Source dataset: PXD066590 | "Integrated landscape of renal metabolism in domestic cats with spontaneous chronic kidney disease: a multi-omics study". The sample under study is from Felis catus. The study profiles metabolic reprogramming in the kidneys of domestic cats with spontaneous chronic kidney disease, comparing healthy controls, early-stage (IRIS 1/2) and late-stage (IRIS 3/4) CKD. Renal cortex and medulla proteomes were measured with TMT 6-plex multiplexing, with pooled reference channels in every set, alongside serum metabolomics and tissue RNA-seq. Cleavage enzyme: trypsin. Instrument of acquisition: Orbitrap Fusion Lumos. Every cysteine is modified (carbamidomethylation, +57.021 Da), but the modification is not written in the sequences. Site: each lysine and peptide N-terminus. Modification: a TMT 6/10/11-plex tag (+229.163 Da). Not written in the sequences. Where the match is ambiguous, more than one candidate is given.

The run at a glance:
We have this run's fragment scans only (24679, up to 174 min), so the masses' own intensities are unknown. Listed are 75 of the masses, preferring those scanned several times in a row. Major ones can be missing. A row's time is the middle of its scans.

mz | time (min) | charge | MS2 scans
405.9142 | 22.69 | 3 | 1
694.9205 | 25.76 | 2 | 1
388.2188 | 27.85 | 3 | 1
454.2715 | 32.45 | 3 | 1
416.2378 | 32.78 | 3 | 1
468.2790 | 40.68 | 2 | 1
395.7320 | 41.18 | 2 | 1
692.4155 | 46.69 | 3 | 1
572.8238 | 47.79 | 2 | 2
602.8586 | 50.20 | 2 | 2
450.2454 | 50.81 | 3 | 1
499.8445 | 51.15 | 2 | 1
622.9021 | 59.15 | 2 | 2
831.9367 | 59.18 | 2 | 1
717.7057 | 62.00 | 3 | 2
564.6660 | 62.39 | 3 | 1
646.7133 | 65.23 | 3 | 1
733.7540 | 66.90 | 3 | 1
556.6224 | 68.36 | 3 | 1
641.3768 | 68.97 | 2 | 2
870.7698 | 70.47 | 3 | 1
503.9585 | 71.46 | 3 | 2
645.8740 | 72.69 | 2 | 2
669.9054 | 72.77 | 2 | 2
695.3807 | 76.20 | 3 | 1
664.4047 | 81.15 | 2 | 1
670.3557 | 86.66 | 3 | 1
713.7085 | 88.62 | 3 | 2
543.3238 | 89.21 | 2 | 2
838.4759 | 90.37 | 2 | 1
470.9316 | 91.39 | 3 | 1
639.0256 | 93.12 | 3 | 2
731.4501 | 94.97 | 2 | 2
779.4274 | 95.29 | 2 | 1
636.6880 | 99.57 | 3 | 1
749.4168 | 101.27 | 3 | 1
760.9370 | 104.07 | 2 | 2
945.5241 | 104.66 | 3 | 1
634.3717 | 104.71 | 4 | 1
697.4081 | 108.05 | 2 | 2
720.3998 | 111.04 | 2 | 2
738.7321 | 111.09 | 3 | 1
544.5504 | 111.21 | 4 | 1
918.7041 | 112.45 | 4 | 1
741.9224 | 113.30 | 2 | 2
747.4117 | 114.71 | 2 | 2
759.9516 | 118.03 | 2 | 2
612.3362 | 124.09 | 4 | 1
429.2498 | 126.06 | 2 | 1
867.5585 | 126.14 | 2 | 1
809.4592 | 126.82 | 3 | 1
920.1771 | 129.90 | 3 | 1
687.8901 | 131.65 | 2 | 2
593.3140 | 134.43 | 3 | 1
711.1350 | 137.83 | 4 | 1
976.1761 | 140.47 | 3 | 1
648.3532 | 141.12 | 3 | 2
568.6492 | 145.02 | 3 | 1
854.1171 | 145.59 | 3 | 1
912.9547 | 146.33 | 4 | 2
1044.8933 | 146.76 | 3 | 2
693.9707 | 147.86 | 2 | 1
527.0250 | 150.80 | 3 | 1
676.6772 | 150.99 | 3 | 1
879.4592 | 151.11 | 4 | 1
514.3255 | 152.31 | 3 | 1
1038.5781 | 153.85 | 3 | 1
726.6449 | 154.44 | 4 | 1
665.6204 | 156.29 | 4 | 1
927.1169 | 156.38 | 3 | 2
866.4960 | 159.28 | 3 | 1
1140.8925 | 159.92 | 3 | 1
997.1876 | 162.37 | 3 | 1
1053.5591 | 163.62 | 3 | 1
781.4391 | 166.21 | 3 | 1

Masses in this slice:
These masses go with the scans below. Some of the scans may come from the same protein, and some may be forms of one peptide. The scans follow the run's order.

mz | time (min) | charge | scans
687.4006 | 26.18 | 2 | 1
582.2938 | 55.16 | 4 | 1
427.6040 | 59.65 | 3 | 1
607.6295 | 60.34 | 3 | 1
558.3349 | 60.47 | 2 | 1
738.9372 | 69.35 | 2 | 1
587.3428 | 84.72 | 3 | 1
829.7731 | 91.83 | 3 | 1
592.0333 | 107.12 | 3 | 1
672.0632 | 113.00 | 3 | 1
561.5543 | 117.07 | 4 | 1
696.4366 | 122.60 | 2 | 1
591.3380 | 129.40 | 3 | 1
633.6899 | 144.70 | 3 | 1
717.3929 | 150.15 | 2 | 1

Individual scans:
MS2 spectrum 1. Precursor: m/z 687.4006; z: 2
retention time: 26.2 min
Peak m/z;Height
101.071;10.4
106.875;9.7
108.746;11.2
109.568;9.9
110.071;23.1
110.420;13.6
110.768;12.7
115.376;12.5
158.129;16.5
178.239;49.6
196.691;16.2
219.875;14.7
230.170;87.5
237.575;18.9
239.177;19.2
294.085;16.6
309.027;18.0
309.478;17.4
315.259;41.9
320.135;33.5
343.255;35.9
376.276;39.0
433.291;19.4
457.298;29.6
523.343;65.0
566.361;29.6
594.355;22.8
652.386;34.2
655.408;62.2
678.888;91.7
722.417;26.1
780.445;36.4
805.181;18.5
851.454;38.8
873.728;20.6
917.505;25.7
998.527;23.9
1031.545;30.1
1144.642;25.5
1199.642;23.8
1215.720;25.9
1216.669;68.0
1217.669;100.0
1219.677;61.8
Proposed sequence: LNHQEFK
Probability correct: 0.99
Protein: Spectrin alpha, non-erythrocytic 1 (SPTAN1, A0ABI8AFX9)
Assigned peaks: immonium Q = 101.071, immonium H = 110.071, tag ion = 230.170, a1 = 315.259, b1 = 343.255, y1 = 376.276, b2 = 457.298, y2 = 523.343, a3 = 566.361, b3 = 594.355, y3 = 652.386, precursor-NH3(2+) = 678.888, b4 = 722.417, y4 = 780.445, b5 = 851.454, y5 = 917.505, b6 = 998.527, y6 = 1031.545

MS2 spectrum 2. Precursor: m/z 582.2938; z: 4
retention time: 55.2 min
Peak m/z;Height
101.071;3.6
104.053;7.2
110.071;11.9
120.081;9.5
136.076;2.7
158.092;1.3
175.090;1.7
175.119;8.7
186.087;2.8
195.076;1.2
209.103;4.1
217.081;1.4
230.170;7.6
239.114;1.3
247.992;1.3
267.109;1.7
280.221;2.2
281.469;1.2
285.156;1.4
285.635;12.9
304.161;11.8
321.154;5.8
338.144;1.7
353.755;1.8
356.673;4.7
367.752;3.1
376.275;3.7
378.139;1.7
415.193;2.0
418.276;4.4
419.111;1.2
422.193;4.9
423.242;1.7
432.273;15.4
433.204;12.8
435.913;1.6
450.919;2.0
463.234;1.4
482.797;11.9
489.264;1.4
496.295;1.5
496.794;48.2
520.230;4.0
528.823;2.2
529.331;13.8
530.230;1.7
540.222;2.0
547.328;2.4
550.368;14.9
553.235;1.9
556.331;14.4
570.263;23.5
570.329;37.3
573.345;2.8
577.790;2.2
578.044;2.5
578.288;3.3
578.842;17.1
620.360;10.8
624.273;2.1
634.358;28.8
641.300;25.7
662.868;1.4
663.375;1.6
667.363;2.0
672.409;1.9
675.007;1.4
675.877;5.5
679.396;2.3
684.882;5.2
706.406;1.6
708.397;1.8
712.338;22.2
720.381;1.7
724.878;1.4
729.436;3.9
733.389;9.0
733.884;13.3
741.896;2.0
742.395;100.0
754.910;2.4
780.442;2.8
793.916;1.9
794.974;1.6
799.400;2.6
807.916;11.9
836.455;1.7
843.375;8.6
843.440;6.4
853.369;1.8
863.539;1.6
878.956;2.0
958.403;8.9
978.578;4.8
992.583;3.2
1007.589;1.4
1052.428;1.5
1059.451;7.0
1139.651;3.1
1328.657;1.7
Proposed sequence: KFEEFQTDMAAHEER
Probability correct: 0.99
Protein: Spectrin alpha, non-erythrocytic 1 (SPTAN1, A0ABI8AFX9)
Assigned peaks: immonium Q = 101.071, immonium M = 104.053, immonium H = 110.071, immonium F = 120.081, y1-NH3 = 158.092, y1 = 175.119, internal AH = 209.103, internal TD = 217.081, tag ion = 230.170, internal HE-CO = 239.114, internal HE = 267.109, y4(2+) = 285.635, y2 = 304.161, y5(2+) = 321.154, internal AHE = 338.144, y6(2+) = 356.673, b2(2+) = 367.752, y3-H2O = 415.193, y7(2+) = 422.193, b3(2+) = 432.273, y3 = 433.204, b4(2+) = 496.794, y9(2+) = 530.230, y4-NH3 = 553.235, y4 = 570.263, b5(2+) = 570.329, precursor-H2O(4+) = 577.790, precursor-H2O(4+) 13C = 578.044, y5-NH3 = 624.273, b6(2+) = 634.358, y5 = 641.300, b13(3+) = 675.007, b7-H2O(2+) = 675.877, b7(2+) = 684.882, y6 = 712.338, b8-H2O(2+) = 733.389, b8-NH3(2+) = 733.884, b8(2+) = 742.395, b9-NH3(2+) = 799.400, b9(2+) = 807.916, y7 = 843.375, b10(2+) = 843.440, b3 = 863.539, b11(2+) = 878.956, y8 = 958.403, b4 = 992.583, y9 = 1059.451, b5 = 1139.651

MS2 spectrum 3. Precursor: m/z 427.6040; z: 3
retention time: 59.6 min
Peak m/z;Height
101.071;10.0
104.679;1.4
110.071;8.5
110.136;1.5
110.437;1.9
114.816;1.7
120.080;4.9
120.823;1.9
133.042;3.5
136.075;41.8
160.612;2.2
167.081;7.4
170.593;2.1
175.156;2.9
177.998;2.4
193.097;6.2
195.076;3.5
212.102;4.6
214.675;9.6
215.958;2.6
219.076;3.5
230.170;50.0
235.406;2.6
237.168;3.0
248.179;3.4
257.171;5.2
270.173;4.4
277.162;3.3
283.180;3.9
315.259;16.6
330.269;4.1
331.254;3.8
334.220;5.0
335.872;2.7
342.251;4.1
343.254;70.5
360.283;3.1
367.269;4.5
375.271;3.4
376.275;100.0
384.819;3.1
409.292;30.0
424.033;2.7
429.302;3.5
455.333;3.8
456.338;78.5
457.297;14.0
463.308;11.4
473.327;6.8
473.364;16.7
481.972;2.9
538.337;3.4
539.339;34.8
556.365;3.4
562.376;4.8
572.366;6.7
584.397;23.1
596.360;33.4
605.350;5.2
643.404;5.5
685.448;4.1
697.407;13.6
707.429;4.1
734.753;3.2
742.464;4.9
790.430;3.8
Proposed sequence: LIQTGYK
Probability correct: 0.99
Protein: Prothrombin (F2, A0ABI7XSQ2)
Assigned peaks: immonium Q = 101.071, immonium Y = 136.075, tag ion = 230.170, y2(2+) = 270.173, a1 = 315.259, b1 = 343.254, y1 = 376.275, b2 = 456.338, y2 = 539.339, b3 = 584.397, y3 = 596.360, b4 = 685.448, y4 = 697.407, b5 = 742.464

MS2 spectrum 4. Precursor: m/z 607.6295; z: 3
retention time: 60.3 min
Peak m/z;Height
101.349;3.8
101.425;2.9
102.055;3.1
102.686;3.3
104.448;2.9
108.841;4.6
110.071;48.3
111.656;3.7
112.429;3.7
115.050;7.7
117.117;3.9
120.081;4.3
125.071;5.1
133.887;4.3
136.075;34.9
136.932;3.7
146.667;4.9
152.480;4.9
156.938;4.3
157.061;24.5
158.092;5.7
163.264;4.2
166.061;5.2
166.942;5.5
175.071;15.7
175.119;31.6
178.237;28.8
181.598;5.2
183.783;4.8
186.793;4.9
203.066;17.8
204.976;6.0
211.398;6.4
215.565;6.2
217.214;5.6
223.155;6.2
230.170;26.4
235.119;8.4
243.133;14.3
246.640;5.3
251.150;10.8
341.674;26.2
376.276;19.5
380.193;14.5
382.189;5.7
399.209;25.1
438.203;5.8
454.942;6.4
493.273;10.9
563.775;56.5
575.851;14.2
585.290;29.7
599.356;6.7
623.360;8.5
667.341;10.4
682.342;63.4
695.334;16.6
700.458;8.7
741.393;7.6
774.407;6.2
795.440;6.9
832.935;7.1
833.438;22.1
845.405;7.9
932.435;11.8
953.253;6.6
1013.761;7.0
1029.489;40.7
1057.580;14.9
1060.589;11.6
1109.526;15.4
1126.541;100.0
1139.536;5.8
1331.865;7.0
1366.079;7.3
Proposed sequence: no peptide assigned

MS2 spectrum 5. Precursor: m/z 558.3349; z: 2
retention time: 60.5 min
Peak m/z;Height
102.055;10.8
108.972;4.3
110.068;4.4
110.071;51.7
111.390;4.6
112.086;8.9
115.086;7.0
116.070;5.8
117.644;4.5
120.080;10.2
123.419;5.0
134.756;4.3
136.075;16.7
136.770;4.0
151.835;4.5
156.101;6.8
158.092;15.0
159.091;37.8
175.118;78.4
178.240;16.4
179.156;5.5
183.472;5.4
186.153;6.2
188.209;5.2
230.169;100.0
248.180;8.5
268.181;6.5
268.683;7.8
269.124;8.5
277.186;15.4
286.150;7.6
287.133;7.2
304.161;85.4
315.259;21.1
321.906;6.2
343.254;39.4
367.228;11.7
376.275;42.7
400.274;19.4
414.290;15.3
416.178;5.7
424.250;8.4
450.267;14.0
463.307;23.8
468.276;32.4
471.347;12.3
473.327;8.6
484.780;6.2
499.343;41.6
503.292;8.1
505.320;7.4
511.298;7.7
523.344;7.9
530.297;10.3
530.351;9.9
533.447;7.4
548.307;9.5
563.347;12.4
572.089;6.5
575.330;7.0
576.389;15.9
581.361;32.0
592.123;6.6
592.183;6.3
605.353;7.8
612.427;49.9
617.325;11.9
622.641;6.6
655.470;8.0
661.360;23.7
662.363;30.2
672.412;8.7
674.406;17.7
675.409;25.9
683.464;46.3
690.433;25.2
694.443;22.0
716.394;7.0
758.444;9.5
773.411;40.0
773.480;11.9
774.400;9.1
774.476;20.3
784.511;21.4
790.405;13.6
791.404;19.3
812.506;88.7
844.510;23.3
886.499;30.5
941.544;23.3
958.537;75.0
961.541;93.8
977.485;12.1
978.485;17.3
Proposed sequence: LGVLAEER
Probability correct: 0.99
Protein: Spectrin alpha, non-erythrocytic 1 (SPTAN1, A0ABI8AFX9)
Assigned peaks: immonium E = 102.055, immonium R-NH3 = 112.086, y1-NH3 = 158.092, y1 = 175.118, tag ion = 230.169, y2-H2O = 286.150, y2-NH3 = 287.133, y2 = 304.161, a1 = 315.259, b1 = 343.254, b2 = 400.274, y3-NH3 = 416.178, a3 = 471.347, b3 = 499.343, b4 = 612.427, y5 = 617.325, a5 = 655.470, b5 = 683.464, y6 = 716.394, y7 = 773.411, a6 = 784.511, b6 = 812.506, b7 = 941.544
Probable co-eluting peptide: IAPYVAHNLSK, charge 3, m/z 557.67; its peaks: y1 = 376.275, b2 = 414.290, y2 = 463.307, y3 = 576.389, b4 = 674.406, y4 = 690.433, b6 = 844.510

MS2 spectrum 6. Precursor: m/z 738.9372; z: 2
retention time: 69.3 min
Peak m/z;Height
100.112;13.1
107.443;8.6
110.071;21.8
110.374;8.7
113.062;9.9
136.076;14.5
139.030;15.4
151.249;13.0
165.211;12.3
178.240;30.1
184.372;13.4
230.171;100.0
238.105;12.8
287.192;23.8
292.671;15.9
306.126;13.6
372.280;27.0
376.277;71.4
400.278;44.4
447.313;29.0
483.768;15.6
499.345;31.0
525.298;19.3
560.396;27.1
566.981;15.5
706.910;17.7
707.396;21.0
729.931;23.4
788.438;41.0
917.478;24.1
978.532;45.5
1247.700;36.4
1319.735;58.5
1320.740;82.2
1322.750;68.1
Proposed sequence: GLVSSDELAK
Probability correct: 0.99
Protein: Spectrin alpha, non-erythrocytic 1 (SPTAN1, A0ABI8AFX9)
Assigned peaks: tag ion = 230.171, b1 = 287.192, a2 = 372.280, y1 = 376.277, b2 = 400.278, y2 = 447.313, b3 = 499.345, y3 = 560.396, precursor-H2O(2+) = 729.931, b6 = 788.438, b7 = 917.478, y7 = 978.532

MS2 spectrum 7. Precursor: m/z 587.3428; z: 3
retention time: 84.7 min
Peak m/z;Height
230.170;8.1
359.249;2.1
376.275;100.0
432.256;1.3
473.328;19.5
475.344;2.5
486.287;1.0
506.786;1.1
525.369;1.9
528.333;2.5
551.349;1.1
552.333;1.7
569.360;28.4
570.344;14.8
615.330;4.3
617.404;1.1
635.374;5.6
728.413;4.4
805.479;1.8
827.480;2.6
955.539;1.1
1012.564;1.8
Proposed sequence: QQELVQGICVK
Probability correct: 0.99
Protein: Sidoreflexin (WBP1L, A0ABI7XDH8)
Assigned peaks: tag ion = 230.170, y1-NH3 = 359.249, y1 = 376.275, y2 = 475.344, b2 = 486.287, b3 = 615.330, y3 = 635.374, b4 = 728.413, y5 = 805.479, b5 = 827.480, b6 = 955.539, b7 = 1012.564

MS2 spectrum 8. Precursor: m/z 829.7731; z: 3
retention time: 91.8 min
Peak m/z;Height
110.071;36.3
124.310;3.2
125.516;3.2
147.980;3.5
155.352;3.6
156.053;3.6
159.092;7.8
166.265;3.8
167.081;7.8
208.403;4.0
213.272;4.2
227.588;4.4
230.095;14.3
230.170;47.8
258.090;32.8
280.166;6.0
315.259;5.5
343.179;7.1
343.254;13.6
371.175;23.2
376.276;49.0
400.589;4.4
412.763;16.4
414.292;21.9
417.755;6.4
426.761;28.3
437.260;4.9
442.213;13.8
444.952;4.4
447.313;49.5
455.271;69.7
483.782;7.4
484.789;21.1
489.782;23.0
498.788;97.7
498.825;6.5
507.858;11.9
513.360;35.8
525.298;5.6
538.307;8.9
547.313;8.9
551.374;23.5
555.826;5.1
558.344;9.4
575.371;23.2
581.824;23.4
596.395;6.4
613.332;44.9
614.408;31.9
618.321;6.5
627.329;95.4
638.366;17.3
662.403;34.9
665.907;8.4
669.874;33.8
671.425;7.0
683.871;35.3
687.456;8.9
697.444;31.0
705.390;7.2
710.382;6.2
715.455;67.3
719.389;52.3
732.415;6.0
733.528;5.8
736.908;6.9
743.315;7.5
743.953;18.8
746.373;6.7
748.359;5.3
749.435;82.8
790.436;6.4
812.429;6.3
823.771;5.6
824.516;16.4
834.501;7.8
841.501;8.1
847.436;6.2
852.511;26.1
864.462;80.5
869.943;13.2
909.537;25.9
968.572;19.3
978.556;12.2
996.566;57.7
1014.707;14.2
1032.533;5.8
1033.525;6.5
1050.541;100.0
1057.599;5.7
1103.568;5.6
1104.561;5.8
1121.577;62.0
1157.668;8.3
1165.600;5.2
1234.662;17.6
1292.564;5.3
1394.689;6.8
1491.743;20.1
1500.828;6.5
Proposed sequence: LAVTTHGSPCLAWDSSQAK
Probability correct: 0.99
Protein: Prothrombin (F2, A0ABI7XSQ2)
Assigned peaks: immonium H = 110.071, immonium W = 159.092, internal PC-CO = 230.095, tag ion = 230.170, internal PC = 258.090, a1 = 315.259, b1 = 343.254, internal PCL = 371.175, y1 = 376.276, b2 = 414.292, b6-H2O(2+) = 417.755, b6(2+) = 426.761, internal PCLA = 442.213, y2 = 447.313, b7(2+) = 455.271, b8-H2O(2+) = 489.782, b8(2+) = 498.788, b3 = 513.360, b9-H2O(2+) = 538.307, b9(2+) = 547.313, y3-NH3 = 558.344, y3 = 575.371, b4-H2O = 596.395, b4 = 614.408, b10-H2O(2+) = 618.321, b10(2+) = 627.329, y4 = 662.403, b11(2+) = 683.871, a5 = 687.456, b5-H2O = 697.444, b12-H2O(2+) = 710.382, b5 = 715.455, b12(2+) = 719.389, y5-NH3 = 732.415, internal PCLAWD = 743.315, y11(2+) = 746.373, y5 = 749.435, b13(2+) = 812.429, precursor-H2O(3+) = 823.771, a6 = 824.516, b6-H2O = 834.501, y6-NH3 = 847.436, b6 = 852.511, y6 = 864.462, b14(2+) = 869.943, b7 = 909.537, a8 = 968.572, b8-H2O = 978.556, b8 = 996.566, y7-H2O = 1032.533, y7 = 1050.541, y8-H2O = 1103.568, y8-NH3 = 1104.561, y8 = 1121.577, y9 = 1234.662, y10 = 1394.689, y11 = 1491.743

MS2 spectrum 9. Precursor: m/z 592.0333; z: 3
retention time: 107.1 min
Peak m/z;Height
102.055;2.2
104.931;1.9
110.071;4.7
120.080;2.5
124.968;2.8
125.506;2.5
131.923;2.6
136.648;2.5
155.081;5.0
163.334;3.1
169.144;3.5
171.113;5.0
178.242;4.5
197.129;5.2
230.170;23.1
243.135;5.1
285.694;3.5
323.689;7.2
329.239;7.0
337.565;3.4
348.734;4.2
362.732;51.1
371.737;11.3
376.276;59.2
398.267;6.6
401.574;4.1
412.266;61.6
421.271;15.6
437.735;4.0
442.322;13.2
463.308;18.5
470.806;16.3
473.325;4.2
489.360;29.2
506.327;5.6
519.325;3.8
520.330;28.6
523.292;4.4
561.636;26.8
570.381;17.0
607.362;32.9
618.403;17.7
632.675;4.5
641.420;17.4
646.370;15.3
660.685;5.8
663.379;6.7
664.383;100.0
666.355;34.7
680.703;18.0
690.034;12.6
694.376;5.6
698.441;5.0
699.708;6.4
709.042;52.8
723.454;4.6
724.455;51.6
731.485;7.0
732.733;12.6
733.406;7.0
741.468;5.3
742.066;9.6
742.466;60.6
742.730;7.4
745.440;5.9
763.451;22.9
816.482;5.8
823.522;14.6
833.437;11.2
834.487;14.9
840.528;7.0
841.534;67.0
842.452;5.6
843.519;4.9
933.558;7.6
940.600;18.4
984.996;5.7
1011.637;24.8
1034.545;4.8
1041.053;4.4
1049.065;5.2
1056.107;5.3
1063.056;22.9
Proposed sequence: VLQATVVAVGSGSK
Probability correct: 0.99
Protein: 10 kDa heat shock protein, mitochondrial (A0ABI7YC17)
Assigned peaks: internal VA = 171.113, tag ion = 230.170, y5-H2O(2+) = 323.689, b1 = 329.239, y1 = 376.276, b2 = 442.322, y2 = 463.308, y3 = 520.330, b3 = 570.381, y4 = 607.362, b4 = 641.420, y5-H2O = 646.370, y5 = 664.383, b5-H2O = 724.455, b5 = 742.466, y6-H2O = 745.440, y6 = 763.451, y7-H2O = 816.482, b6-H2O = 823.522, y7 = 834.487, b6 = 841.534, y8 = 933.558, b7 = 940.600, b8 = 1011.637

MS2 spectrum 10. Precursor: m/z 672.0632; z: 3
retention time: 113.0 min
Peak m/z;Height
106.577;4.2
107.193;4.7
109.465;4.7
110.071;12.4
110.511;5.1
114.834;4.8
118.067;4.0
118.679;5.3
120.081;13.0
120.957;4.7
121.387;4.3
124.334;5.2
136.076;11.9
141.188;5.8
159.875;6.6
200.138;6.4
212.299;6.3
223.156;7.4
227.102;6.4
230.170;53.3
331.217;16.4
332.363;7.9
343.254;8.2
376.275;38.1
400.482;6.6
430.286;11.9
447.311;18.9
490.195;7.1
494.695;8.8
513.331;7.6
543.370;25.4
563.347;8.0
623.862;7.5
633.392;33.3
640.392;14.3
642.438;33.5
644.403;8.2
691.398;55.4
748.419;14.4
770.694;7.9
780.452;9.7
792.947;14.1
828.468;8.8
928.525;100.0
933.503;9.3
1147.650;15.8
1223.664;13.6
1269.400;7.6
Proposed sequence: TVLVPERELDWAK
Probability correct: 0.99
Protein: Sidoreflexin (WBP1L, A0ABI7XDH8)
Assigned peaks: tag ion = 230.170, b1 = 331.217, y1 = 376.275, b2 = 430.286, y2 = 447.311, b3 = 543.370, y3 = 633.392, b4 = 642.438, b10(2+) = 691.398, y4 = 748.419, y11(2+) = 792.947

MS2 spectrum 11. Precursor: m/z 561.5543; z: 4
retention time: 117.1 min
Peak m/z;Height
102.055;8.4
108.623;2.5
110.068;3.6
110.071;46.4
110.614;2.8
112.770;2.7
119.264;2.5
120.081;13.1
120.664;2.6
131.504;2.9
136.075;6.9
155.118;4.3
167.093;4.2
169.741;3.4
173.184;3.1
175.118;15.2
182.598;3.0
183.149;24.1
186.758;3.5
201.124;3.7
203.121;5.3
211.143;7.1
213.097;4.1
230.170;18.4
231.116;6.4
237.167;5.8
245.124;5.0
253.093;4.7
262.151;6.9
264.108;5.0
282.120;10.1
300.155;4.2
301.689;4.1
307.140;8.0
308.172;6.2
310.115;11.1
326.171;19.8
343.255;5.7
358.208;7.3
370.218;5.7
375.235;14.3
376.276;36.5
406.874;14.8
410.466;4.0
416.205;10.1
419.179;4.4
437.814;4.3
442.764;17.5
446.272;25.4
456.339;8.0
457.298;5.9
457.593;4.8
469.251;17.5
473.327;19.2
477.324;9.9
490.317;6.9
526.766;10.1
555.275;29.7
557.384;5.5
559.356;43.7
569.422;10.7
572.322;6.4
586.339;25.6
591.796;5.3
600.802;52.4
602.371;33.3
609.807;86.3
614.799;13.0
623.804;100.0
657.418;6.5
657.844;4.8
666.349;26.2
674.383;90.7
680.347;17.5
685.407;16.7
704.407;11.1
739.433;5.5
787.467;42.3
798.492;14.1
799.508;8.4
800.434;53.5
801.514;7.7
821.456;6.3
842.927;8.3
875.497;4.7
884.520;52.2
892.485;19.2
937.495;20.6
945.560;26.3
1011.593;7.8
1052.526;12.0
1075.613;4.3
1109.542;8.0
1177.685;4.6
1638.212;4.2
Proposed sequence: LNEVDHN(+0.98)GHLPLDLALSR
Probability correct: 0.99
Protein: Ankyrin repeat and FYVE domain containing 1 (ANKFY1, A0ABI7XGR6)
Assigned peaks: immonium E = 102.055, immonium H = 110.071, y1 = 175.118, internal LP-CO = 183.149, internal LS = 201.124, internal LP = 211.143, tag ion = 230.170, y2-NH3 = 245.124, internal DH = 253.093, y2 = 262.151, internal DLA = 300.155, internal GHL = 308.172, internal HN(+0.98)G = 310.115, internal PLD = 326.171, b1 = 343.255, y3-NH3 = 358.208, y3 = 375.235, b9(3+) = 416.205, y8(2+) = 442.764, y4 = 446.272, b2 = 457.298, b6(2+) = 469.251, b7(2+) = 526.766, b8(2+) = 555.275, y5 = 559.356, b3 = 586.339, b9-H2O(2+) = 614.799, b9(2+) = 623.804, a4 = 657.418, y6 = 674.383, b10(2+) = 680.347, b4 = 685.407, y7 = 787.467, b5 = 800.434, b13(2+) = 842.927, y8 = 884.520, b6 = 937.495, b7 = 1052.526, b8 = 1109.542

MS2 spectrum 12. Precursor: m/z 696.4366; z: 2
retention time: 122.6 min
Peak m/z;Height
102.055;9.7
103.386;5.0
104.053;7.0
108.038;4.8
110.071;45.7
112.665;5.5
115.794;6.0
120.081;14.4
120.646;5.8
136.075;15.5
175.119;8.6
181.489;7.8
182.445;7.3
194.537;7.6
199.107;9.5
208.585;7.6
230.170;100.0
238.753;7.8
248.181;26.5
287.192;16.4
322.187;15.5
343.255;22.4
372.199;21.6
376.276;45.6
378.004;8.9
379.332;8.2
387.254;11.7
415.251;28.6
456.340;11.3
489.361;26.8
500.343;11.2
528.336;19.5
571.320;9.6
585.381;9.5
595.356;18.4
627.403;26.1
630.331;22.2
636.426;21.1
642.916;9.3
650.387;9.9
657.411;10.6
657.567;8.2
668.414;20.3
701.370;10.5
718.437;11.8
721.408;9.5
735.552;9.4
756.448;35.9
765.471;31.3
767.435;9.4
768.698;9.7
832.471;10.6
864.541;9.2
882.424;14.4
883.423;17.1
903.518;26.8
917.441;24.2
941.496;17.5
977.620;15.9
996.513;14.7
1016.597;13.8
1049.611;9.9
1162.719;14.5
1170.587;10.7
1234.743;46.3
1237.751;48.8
Proposed sequence: GQLVEFLK
Probability correct: 0.99
Protein: Cyclin G associated kinase (GAK, A0ABI7VUM1)
Assigned peaks: immonium E = 102.055, immonium F = 120.081, tag ion = 230.170, b1 = 287.192, y1 = 376.276, a2 = 387.254, b2 = 415.251, y2 = 489.361, a3 = 500.343, b3 = 528.336, b4 = 627.403, y3 = 636.426, b5 = 756.448, y4 = 765.471, y5 = 864.541, b6 = 903.518, y6 = 977.620, b7 = 1016.597

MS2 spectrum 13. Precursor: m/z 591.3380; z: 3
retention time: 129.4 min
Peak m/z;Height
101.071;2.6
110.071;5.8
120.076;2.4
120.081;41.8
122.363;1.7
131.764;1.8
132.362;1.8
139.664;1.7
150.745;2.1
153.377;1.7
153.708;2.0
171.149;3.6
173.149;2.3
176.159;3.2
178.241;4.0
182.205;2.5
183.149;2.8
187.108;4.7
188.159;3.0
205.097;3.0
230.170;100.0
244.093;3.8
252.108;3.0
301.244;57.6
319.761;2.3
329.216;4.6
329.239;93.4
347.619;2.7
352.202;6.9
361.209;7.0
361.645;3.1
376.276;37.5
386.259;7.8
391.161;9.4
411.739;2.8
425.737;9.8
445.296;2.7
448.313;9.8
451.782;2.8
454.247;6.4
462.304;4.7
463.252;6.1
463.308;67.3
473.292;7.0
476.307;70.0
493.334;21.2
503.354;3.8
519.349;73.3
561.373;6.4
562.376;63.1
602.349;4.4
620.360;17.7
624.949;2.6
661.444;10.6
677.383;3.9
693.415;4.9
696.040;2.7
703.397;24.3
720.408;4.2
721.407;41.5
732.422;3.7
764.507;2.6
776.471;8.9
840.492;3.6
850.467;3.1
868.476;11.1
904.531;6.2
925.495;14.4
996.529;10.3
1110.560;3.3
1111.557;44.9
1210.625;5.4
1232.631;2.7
Proposed sequence: GVSFTFGADVVSK
Probability correct: 0.98
Protein: Serine/threonine-protein phosphatase (PPP1CB, A0ABI7XAS6)
Assigned peaks: immonium F = 120.081, internal VS = 187.108, internal FG = 205.097, tag ion = 230.170, internal GAD = 244.093, y1 = 376.276, b2 = 386.259, internal FGAD = 391.161, a3 = 445.296, y2 = 463.308, b3 = 473.292, y3 = 562.376, b4-H2O = 602.349, b4 = 620.360, y4 = 661.444, a5 = 693.415, b5-H2O = 703.397, b5 = 721.407, y5 = 776.471, b6-H2O = 850.467, b6 = 868.476, y7 = 904.531, b7 = 925.495, b8 = 996.529, b9 = 1111.557, b10 = 1210.625

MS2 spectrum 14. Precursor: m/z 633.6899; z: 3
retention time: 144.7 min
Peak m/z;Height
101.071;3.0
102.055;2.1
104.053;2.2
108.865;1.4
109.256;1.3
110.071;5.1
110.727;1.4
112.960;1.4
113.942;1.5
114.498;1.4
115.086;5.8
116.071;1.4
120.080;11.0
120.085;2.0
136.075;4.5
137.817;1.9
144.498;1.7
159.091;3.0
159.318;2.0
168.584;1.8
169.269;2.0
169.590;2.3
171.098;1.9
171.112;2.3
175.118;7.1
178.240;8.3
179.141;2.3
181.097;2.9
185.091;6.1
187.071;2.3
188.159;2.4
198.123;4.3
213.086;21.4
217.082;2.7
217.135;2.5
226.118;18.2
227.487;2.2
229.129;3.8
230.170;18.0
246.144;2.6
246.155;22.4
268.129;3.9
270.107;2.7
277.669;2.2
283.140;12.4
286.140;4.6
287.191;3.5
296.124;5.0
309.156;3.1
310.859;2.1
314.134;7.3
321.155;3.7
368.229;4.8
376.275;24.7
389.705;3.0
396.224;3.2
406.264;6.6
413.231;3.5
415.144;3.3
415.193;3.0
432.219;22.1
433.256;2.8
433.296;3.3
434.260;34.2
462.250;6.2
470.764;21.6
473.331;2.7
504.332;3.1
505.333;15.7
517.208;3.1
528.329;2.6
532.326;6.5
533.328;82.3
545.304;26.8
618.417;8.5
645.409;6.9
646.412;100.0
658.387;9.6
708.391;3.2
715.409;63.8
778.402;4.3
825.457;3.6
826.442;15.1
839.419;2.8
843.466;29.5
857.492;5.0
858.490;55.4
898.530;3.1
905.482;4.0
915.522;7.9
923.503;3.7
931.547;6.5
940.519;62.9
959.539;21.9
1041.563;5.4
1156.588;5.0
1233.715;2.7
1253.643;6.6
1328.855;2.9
Proposed sequence: GFVLPDTPQGLLGEAR
Probability correct: 0.99
Protein: Endoglin (ENG, A0ABI8ALR9)
Assigned peaks: immonium Q = 101.071, immonium E = 102.055, immonium F = 120.080, internal GL = 171.112, y1 = 175.118, internal PD-CO = 185.091, internal GE = 187.071, internal PQ-CO = 198.123, internal PD = 213.086, internal DT = 217.082, internal PQ = 226.118, y2-NH3 = 229.129, tag ion = 230.170, y2 = 246.155, internal PQG = 283.140, b1 = 287.191, internal PDT-H2O = 296.124, internal PDT = 314.134, internal PQGL = 396.224, a2 = 406.264, y8-H2O(2+) = 413.231, y4-NH3 = 415.193, y4 = 432.219, b2 = 434.260, y9-NH3(2+) = 462.250, y9(2+) = 470.764, a3 = 505.333, b3 = 533.328, y5 = 545.304, a4 = 618.417, b4 = 646.412, y6 = 658.387, y7 = 715.409, y8-H2O = 825.457, y8-NH3 = 826.442, y8 = 843.466, b6 = 858.490, a7 = 931.547, y9 = 940.519, b7 = 959.539, y10 = 1041.563, y11 = 1156.588, y12 = 1253.643

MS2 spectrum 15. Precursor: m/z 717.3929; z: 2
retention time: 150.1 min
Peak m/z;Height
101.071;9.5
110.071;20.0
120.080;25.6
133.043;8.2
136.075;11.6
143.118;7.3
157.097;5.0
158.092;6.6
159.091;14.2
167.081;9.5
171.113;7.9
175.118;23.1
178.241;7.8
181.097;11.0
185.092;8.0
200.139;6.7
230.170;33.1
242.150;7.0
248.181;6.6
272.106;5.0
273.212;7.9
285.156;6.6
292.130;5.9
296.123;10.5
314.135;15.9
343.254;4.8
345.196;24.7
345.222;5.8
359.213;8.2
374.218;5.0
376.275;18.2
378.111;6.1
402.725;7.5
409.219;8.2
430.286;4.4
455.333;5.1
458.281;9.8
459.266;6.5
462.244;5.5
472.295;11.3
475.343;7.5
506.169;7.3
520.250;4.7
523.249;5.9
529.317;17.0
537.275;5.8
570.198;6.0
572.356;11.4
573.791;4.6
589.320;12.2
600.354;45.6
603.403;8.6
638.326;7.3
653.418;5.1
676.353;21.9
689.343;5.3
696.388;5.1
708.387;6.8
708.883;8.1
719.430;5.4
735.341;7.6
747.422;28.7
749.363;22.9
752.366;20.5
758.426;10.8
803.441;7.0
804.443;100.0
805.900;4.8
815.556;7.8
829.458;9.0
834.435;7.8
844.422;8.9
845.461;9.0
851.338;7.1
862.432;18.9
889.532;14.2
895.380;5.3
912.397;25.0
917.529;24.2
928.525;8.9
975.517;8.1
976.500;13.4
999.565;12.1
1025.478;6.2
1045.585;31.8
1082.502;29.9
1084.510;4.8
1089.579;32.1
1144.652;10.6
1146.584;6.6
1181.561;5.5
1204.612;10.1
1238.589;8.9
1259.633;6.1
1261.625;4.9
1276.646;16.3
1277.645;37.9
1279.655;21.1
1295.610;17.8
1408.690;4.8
Proposed sequence: DLMSWINGIR
Probability correct: 0.99
Protein: Spectrin alpha, non-erythrocytic 1 (SPTAN1, A0ABI8AFX9)
Assigned peaks: y1-NH3 = 158.092, immonium W = 159.091, y1 = 175.118, tag ion = 230.170, internal ING = 285.156, b1 = 345.196, y3 = 345.222, a2 = 430.286, b2 = 458.281, y4 = 459.266, y5 = 572.356, b3 = 589.320, b4 = 676.353, precursor-H2O(2+) = 708.387, precursor-NH3(2+) = 708.883, y6 = 758.426, a5 = 834.435, b5-H2O = 844.422, y7 = 845.461, b5 = 862.432, b6 = 975.517, y8 = 976.500, b8 = 1146.584

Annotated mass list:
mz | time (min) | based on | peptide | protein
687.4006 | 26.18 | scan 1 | LNHQEFK | SPTAN1
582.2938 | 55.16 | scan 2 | KFEEFQTDMAAHEER | SPTAN1
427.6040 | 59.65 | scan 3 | LIQTGYK | Prothrombin (A0ABI7XSQ2)
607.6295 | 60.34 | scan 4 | not assigned | -
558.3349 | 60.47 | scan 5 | LGVLAEER | SPTAN1
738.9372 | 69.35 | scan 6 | GLVSSDELAK | SPTAN1
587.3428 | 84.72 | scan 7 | QQELVQGICVK | WBP1L
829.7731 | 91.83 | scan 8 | LAVTTHGSPCLAWDSSQAK | Prothrombin (A0ABI7XSQ2)
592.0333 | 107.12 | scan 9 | VLQATVVAVGSGSK | 10 kDa heat shock protein, mitochondrial (A0ABI7YC17)
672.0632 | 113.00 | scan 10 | TVLVPERELDWAK | WBP1L
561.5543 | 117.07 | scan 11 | LNEVDHN(+0.98)GHLPLDLALSR | ANKFY1
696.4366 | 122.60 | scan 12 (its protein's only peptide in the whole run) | GQLVEFLK | GAK (rests on one peptide)
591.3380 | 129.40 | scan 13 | GVSFTFGADVVSK | PPP1CB
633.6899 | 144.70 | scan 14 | GFVLPDTPQGLLGEAR | ENG
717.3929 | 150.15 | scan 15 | DLMSWINGIR | SPTAN1

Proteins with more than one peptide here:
- Scans 1, 2, 5, 6 and 15: 5 peptides of Spectrin alpha, non-erythrocytic 1 (SPTAN1, A0ABI8AFX9). These scans cover residues 190-204, 442-449, 1350-1369 and 2343-2349 of its 2472 residues.
- Scans 3 and 8: 2 peptides of Prothrombin (F2, A0ABI7XSQ2). These scans cover residues 226-244 and 492-498 of its 622 residues.
- Scans 7 and 10: 2 peptides of Sidoreflexin (WBP1L, A0ABI7XDH8). These scans cover residues 50-62 and 212-222 of its 366 residues.